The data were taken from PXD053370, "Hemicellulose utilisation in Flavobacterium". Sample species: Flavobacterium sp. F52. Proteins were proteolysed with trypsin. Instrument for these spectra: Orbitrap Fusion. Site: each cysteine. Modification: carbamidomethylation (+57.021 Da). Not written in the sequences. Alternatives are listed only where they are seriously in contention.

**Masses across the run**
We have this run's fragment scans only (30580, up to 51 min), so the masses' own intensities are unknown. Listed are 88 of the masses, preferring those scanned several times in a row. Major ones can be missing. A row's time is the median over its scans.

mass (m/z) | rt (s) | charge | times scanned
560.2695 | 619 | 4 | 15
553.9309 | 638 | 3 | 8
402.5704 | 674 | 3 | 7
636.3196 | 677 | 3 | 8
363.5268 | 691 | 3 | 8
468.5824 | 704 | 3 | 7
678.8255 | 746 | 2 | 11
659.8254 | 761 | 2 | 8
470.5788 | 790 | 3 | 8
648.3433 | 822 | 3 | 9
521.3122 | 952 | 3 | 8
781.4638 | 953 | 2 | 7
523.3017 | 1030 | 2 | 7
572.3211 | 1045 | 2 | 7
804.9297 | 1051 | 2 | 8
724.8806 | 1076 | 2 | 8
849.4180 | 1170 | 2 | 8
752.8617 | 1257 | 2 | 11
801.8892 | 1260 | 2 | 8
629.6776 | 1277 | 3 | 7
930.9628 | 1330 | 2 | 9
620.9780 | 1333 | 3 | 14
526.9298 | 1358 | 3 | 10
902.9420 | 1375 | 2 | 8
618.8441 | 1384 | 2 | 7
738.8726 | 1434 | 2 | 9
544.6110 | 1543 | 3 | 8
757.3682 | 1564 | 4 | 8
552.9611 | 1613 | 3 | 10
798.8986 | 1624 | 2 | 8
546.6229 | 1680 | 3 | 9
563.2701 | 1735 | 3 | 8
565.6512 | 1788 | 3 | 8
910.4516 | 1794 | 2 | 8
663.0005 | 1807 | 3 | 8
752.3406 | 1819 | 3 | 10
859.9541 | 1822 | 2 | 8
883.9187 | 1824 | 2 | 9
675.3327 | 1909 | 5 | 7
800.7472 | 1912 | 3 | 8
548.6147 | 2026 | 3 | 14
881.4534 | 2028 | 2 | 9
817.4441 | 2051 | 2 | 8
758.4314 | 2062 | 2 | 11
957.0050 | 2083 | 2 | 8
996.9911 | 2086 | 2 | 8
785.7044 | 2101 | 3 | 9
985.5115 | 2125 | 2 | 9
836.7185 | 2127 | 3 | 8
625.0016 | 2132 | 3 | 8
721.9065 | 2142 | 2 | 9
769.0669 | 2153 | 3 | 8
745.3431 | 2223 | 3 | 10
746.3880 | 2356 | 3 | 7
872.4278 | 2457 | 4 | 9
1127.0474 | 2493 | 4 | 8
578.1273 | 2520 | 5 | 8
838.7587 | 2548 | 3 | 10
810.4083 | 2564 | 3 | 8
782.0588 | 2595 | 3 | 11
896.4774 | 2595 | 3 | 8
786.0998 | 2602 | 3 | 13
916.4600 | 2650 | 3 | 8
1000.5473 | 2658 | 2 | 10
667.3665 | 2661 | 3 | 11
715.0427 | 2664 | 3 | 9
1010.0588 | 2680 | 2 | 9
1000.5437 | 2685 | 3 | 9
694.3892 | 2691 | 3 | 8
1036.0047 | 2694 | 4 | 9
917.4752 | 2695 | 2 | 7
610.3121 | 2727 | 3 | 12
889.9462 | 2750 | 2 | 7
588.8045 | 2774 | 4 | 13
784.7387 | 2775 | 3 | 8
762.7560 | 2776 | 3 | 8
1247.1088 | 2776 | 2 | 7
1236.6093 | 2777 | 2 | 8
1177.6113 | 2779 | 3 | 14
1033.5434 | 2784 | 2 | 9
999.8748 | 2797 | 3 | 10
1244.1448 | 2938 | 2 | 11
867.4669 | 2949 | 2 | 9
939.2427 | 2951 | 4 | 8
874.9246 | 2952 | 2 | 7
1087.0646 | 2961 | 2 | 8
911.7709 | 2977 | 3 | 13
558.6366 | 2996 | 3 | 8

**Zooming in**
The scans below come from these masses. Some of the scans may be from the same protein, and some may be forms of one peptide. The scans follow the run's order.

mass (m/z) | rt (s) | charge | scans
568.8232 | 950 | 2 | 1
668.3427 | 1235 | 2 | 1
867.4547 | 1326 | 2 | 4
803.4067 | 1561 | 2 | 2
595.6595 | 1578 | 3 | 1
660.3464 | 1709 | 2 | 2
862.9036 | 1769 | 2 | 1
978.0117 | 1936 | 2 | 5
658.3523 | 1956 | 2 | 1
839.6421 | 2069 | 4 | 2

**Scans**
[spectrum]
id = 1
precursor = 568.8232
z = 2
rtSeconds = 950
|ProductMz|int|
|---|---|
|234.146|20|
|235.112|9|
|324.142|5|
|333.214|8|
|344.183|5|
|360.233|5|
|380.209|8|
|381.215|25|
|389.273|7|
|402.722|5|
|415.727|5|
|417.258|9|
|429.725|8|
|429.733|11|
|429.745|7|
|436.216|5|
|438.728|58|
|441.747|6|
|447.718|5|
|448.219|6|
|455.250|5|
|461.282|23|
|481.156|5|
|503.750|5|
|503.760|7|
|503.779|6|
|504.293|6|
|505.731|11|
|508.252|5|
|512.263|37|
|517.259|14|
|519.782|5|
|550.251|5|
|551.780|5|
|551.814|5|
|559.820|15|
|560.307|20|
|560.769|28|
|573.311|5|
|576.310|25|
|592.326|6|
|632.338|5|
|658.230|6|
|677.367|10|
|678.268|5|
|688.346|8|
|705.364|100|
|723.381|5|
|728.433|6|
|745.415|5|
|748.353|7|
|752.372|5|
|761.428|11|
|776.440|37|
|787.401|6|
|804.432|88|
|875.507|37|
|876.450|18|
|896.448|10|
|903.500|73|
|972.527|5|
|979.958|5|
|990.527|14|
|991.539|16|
Top candidate: RFISSNVVSK 99%
Source protein: DUF937 domain containing protein (BB050_01233, A0AAC9D2D2, Flavobacterium anhuiense)
Assignments: 234.146 (y2); 333.214 (y3); 417.258 (b3); 504.293 (b4); 705.364 (b6); 804.432 (b7); 402.722 (b7++); 903.500 (b8); 990.527 (b9); 573.311 (b5-H2O); 688.346 (b6-NH3); 344.183 (b6-H2O++); 787.401 (b7-NH3); 972.527 (b9-H2O); 389.273 (a3); 677.367 (a6); 776.440 (a7); 875.507 (a8); 559.820 (precursor-H2O++); 560.307 (precursor-NH3++); 991.539 (b9 isotope)

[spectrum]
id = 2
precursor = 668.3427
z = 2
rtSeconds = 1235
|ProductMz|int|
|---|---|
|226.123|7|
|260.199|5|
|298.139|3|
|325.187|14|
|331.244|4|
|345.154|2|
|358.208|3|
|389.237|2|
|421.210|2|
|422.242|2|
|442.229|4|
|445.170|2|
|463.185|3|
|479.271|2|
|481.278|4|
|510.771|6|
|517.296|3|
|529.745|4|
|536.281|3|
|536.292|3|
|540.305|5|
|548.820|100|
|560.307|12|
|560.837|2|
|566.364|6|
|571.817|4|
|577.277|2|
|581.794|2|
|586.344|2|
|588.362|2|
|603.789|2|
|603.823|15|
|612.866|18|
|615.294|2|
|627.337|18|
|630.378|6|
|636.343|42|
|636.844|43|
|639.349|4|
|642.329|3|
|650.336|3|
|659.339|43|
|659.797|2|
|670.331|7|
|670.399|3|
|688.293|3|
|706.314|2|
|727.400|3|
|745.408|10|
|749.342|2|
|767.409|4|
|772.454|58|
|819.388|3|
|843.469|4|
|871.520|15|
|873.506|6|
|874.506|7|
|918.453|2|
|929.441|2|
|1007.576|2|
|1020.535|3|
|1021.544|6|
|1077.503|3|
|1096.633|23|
Top candidate: ESVM(ox)KDLQELK 99%
Source protein: Chromosome segregation protein SMC (BB050_03019, A0AAC9D1Y3, Flavobacterium anhuiense)
Assignments: 260.199 (y2); 389.237 (y3); 517.296 (y4); 630.378 (y5); 745.408 (y6); 873.506 (y7); 1020.535 (y8); 510.771 (y8++); 560.307 (y9++); 603.823 (y10++); 463.185 (b4); 706.314 (b6); 819.388 (b7); 727.400 (y6-H2O); 298.139 (b3-H2O); 445.170 (b4-H2O); 688.293 (b6-H2O); 929.441 (b8-H2O); 529.745 (b9-H2O++); 636.343 (precursor-CH4SO++); 659.339 (precursor-H2O++); 636.844 (precursor-CH4SO++ isotope); 874.506 (y7 isotope)

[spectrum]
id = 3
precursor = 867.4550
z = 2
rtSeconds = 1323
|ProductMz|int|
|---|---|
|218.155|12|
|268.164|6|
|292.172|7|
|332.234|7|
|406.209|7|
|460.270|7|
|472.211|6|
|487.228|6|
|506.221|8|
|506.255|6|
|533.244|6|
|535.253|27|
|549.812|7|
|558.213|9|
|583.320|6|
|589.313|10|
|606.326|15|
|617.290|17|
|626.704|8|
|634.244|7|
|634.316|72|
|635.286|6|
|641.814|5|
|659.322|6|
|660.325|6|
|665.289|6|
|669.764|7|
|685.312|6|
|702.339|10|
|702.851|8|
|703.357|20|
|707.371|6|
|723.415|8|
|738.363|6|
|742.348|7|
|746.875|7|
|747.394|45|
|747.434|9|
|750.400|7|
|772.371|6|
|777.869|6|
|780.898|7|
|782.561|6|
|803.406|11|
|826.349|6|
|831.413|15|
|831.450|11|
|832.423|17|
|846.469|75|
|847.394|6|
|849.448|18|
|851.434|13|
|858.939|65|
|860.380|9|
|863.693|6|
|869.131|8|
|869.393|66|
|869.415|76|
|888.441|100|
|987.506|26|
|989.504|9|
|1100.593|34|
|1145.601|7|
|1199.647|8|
Top candidate: KYNEVLVGQNEELAK 99%
Source protein: Chromosome segregation protein SMC (BB050_03019, A0AAC9D1Y3, Flavobacterium anhuiense)
Assignments: 460.270 (y4); 589.313 (y5); 703.357 (y6); 831.413 (y7); 888.441 (y8); 987.506 (y9); 1100.593 (y10); 1199.647 (y11); 803.406 (y14++); 406.209 (b3); 535.253 (b4); 634.316 (b5); 747.394 (b6); 846.469 (b7); 1145.601 (b10); 702.339 (b12++); 617.290 (b5-NH3); 858.939 (precursor-NH3++); 506.221 (int. YNEV)

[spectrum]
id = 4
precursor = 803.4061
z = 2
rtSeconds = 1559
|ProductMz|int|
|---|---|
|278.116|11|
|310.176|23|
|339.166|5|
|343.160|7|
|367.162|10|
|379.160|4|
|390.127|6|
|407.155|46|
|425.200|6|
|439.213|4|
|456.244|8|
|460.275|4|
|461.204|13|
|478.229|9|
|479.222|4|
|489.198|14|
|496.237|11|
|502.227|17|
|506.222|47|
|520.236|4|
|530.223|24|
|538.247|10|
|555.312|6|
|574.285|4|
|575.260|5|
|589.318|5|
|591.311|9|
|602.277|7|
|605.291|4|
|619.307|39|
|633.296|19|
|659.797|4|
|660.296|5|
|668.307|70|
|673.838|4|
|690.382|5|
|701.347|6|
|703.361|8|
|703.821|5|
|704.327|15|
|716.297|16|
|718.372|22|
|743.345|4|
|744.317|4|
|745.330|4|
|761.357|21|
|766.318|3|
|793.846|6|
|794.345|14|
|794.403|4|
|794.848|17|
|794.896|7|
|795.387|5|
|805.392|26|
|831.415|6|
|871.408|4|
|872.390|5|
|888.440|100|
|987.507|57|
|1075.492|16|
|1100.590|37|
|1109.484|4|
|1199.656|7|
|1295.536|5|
Compared with scan 3, the neutral mass is about 128.10 Da lighter. Recurring here: that scan's y4, y5, y6, y7, y8, y9, y10 and y11. Moved by the same mass: that scan's b3 to 278.116 (b2 here), b4 to 407.155 (b3 here), b5 to 506.222 (b4 here), b6 to 619.307 (b5 here), b7 to 718.372 (b6 here).
Top candidate: YNEVLVGQNEELAK 99%
Source protein: Chromosome segregation protein SMC (BB050_03019, A0AAC9D1Y3, Flavobacterium anhuiense)
Assignments: 460.275 (y4); 589.318 (y5); 703.361 (y6); 831.415 (y7); 888.440 (y8); 987.507 (y9); 1100.590 (y10); 1199.656 (y11); 278.116 (b2); 407.155 (b3); 506.222 (b4); 619.307 (b5); 718.372 (b6); 871.408 (y8-NH3); 390.127 (b3-NH3); 489.198 (b4-NH3); 602.277 (b5-NH3); 701.347 (b6-NH3); 379.160 (a3); 478.229 (a4); 591.311 (a5); 690.382 (a6); 794.403 (precursor-H2O++); 794.896 (precursor-NH3++); 343.160 (int. NEV); 456.244 (int. NEVL)

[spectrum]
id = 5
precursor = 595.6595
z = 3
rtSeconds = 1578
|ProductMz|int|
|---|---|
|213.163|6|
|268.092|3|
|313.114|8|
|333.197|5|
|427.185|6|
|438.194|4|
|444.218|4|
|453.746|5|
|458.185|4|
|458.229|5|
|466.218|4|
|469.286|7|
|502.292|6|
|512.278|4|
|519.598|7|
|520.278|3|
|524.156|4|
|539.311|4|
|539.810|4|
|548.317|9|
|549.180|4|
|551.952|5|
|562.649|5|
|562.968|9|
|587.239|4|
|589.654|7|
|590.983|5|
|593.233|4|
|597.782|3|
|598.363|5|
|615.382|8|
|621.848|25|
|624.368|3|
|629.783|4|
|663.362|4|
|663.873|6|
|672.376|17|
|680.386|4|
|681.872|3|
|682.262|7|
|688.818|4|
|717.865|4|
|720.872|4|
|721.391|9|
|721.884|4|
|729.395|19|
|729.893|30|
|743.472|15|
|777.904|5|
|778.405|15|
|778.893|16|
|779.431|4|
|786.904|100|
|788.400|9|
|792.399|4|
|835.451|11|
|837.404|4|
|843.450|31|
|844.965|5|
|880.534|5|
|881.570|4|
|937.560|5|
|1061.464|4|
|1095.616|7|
Top candidate: VLDNTFSAGHKIDVIR 99%
Source protein: Elongation factor P (efp, A0A1G5FXX1, Flavobacterium anhuiense)
Assignments: 502.292 (y4); 615.382 (y5); 743.472 (y6); 880.534 (y7); 937.560 (y8); 469.286 (y8++); 1095.616 (y10); 548.317 (y10++); 621.848 (y11++); 672.376 (y12++); 729.395 (y13++); 786.904 (y14++); 843.450 (y15++); 213.163 (b2); 598.363 (y5-NH3); 539.311 (y10-H2O++); 539.810 (y10-NH3++); 663.362 (y12-H2O++); 663.873 (y12-NH3++); 720.872 (y13-NH3++); 777.904 (y14-H2O++); 778.405 (y14-NH3++); 589.654 (precursor-H2O+++); 729.893 (y13++ isotope)

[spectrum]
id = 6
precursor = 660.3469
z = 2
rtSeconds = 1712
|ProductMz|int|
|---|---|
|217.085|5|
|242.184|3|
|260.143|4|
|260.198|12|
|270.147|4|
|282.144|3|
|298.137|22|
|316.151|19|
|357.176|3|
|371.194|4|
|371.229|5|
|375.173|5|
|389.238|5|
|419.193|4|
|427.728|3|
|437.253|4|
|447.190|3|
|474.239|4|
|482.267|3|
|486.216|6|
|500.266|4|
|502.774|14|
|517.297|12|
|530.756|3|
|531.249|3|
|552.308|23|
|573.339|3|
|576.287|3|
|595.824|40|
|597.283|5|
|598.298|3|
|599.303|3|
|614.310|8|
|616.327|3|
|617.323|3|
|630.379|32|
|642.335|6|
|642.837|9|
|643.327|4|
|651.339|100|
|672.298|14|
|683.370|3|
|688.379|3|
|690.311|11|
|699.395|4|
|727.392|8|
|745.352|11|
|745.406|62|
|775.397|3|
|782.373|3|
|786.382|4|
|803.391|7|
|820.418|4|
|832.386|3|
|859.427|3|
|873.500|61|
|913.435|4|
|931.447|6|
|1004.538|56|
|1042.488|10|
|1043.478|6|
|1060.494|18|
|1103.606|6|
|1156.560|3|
Compared with scan 2, this peptide measures about 15.99 Da lighter. The peaks in common include that scan's y2, y3, y4, y5, y6 and y7. Moved by the same mass, divided by the ion's charge: that scan's b4 to 447.190, b6 to 690.311, b7 to 803.391, y8 to 1004.538, y8++ to 502.774.
Top candidate: ESVMKDLQELK 99%
Source protein: Chromosome segregation protein SMC (BB050_03019, A0AAC9D1Y3, Flavobacterium anhuiense)
Assignments: 260.198 (y2); 389.238 (y3); 517.297 (y4); 630.379 (y5); 745.406 (y6); 873.500 (y7); 437.253 (y7++); 1004.538 (y8); 502.774 (y8++); 1103.606 (y9); 552.308 (y9++); 595.824 (y10++); 316.151 (b3); 447.190 (b4); 690.311 (b6); 803.391 (b7); 931.447 (b8); 1060.494 (b9); 530.756 (b9++); 242.184 (y2-H2O); 371.229 (y3-H2O); 500.266 (y4-NH3); 727.392 (y6-H2O); 298.137 (b3-H2O); 672.298 (b6-H2O); 913.435 (b8-H2O); 1042.488 (b9-H2O); 1156.560 (b10-NH3); 419.193 (a4); 775.397 (a7); 651.339 (precursor-H2O++); 260.143 (int. MK); 357.176 (int. DLQ); 371.194 (int. LQE); 474.239 (int. VMKD); 486.216 (int. DLQE)

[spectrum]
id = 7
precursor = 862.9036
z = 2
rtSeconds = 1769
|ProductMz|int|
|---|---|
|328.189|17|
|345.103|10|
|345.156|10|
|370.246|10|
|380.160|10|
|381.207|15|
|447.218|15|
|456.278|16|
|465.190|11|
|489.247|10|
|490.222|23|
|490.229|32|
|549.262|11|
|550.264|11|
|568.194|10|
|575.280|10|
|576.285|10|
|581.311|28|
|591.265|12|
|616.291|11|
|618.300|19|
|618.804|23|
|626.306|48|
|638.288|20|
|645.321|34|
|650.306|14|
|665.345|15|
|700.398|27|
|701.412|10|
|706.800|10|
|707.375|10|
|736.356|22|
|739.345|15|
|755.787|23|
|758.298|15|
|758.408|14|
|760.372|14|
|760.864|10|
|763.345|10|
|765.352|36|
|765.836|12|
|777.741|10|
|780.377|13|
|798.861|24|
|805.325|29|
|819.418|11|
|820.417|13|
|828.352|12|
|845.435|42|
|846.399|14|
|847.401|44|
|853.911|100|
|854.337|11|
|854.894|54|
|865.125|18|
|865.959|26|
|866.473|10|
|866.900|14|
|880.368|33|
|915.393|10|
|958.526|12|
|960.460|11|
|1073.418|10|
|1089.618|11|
Top candidate: KTESFGDN(deam)SLTYSFK 99%
Source protein: Chromosome segregation protein SMC (BB050_03019, A0AAC9D1Y3, Flavobacterium anhuiense)
Assignments: 381.207 (y3); 645.321 (y5); 758.408 (y6); 845.435 (y7); 960.460 (y8); 798.861 (y14++); 650.306 (b6); 765.352 (b7); 880.368 (b8); 591.265 (b11++); 575.280 (b5-H2O); 853.911 (precursor-H2O++)

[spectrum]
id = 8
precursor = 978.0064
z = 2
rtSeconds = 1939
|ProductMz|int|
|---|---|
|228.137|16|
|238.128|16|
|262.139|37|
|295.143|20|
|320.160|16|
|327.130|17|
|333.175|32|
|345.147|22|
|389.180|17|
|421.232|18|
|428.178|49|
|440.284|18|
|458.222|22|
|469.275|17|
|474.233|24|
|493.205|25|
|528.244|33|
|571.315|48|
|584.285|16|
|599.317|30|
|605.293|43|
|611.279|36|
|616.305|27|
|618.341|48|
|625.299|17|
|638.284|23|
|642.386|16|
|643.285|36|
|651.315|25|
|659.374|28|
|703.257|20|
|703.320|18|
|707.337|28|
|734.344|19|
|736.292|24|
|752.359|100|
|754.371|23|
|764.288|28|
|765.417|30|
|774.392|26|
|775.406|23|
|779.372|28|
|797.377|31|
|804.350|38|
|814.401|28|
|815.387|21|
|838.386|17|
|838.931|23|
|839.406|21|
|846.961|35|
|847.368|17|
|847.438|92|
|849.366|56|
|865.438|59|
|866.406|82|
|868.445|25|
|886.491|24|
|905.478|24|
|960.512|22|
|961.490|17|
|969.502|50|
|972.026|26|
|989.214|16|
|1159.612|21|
Top candidate: no reliable match

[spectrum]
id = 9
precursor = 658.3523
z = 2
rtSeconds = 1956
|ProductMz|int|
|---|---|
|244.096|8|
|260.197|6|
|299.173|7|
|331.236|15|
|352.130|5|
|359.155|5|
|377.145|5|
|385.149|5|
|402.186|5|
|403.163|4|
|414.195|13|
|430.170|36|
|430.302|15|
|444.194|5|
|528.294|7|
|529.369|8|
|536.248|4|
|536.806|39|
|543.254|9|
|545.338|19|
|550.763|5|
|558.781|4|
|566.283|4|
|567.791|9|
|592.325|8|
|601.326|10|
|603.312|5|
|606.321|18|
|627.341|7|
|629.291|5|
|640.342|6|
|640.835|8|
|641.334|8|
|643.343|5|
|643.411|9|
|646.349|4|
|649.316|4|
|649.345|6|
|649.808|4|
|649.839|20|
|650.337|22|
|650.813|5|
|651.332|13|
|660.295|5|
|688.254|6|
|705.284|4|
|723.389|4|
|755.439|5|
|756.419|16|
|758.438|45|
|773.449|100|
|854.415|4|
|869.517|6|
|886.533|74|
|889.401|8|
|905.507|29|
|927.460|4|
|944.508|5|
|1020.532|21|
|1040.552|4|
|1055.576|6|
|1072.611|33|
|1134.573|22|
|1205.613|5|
Top candidate: NEWILDRIEK 99%
Assignments: 545.338 (y4); 773.449 (y6); 886.533 (y7); 1072.611 (y8); 536.806 (y8++); 601.326 (y9++); 430.170 (b3); 543.254 (b4); 927.460 (b7); 1040.552 (b8); 643.343 (y5-NH3); 755.439 (y6-H2O); 756.419 (y6-NH3); 1055.576 (y8-NH3); 528.294 (y8-NH3++); 592.325 (y9-H2O++); 649.345 (precursor-H2O++); 649.839 (precursor-NH3++); 650.337 (precursor-NH3++ isotope)

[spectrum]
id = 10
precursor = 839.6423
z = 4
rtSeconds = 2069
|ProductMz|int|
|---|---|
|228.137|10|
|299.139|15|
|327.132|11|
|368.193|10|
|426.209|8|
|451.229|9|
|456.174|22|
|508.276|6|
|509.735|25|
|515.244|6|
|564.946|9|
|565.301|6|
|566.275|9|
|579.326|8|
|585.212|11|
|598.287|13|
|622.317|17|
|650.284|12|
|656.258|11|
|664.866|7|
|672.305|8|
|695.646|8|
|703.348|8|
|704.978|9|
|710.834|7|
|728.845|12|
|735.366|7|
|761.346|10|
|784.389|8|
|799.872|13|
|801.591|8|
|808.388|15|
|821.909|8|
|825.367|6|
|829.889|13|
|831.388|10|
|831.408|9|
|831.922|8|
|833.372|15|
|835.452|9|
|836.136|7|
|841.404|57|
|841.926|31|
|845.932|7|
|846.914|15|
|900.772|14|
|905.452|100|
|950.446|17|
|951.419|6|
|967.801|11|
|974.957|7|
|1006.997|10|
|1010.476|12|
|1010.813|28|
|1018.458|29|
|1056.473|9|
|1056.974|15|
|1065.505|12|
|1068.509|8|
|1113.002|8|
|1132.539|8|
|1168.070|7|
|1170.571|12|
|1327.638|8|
Top candidate: YYEEAINETSKEHAPWYIIPADDKDMAR 90%
Assignments: 1018.458 (y9); 509.735 (y9++); 566.275 (y10++); 845.932 (y14++); 900.772 (y23+++); 1010.476 (y26+++); 327.132 (b2); 456.174 (b3); 585.212 (b4); 656.258 (b5); 833.372 (b14++); 974.957 (b16++); 650.284 (b16+++); 1056.473 (b17++); 1113.002 (b18++); 299.139 (a2); 1010.813 (y26+++ isotope); 1056.974 (b17++ isotope)

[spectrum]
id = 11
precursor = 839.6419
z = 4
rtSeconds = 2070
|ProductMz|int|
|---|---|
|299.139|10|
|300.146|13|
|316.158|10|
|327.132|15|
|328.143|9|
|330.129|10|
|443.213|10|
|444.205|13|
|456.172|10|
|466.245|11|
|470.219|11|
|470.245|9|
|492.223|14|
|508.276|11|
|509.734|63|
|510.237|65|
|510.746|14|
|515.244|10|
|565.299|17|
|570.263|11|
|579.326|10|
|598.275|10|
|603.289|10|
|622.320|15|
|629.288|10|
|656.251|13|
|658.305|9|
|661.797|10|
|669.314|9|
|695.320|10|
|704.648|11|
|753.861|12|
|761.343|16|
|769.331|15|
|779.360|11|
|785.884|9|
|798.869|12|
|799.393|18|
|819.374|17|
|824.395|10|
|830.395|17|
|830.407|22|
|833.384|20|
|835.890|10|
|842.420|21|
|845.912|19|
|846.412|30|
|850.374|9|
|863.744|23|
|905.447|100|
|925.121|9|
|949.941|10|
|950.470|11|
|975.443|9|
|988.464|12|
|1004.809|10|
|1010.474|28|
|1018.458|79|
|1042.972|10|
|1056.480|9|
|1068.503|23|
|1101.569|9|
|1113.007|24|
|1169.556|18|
The same precursor as scan 10 and at about the same time. Shared peaks include scan 10's b3, b5, b14++, b17++, b18++, y9, y9++ and y26+++.
Top candidate: YYEEAINETSKEHAPWYIIPADDKDMAR 90%
Assignments: 492.223 (y4); 850.374 (y7); 1018.458 (y9); 509.734 (y9++); 845.912 (y14++); 1010.474 (y26+++); 327.132 (b2); 456.172 (b3); 656.251 (b5); 769.331 (b6); 833.384 (b14++); 1056.480 (b17++); 704.648 (b17+++); 1113.007 (b18++); 1169.556 (b19++); 603.289 (y5-NH3); 299.139 (a2); 330.129 (int. EEA); 443.213 (int. EEAI); 510.237 (y9++ isotope); 846.412 (y14++ isotope)

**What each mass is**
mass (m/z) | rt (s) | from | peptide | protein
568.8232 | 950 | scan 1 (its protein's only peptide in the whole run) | RFISSNVVSK | DUF937 domain containing protein (A0AAC9D2D2) (rests on one peptide)
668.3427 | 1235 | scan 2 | ESVM(ox)KDLQELK | Chromosome segregation protein SMC (A0AAC9D1Y3)
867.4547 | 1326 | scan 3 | KYNEVLVGQNEELAK | Chromosome segregation protein SMC (A0AAC9D1Y3)
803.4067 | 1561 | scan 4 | YNEVLVGQNEELAK | Chromosome segregation protein SMC (A0AAC9D1Y3)
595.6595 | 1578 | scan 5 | VLDNTFSAGHKIDVIR | efp
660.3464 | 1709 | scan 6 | ESVMKDLQELK | Chromosome segregation protein SMC (A0AAC9D1Y3)
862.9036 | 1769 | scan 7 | KTESFGDN(deam)SLTYSFK | Chromosome segregation protein SMC (A0AAC9D1Y3)
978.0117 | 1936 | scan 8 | unknown | -
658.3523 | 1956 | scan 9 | NEWILDRIEK | -
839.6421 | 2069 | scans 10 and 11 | YYEEAINETSKEHAPWYIIPADDKDMAR | -

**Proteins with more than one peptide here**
- Scans 2, 3, 4, 6 and 7: 4 peptides of Chromosome segregation protein SMC (BB050_03019, A0AAC9D1Y3, Flavobacterium anhuiense). These scans cover residues 51-61, 146-160 and 233-247 of its 292 residues.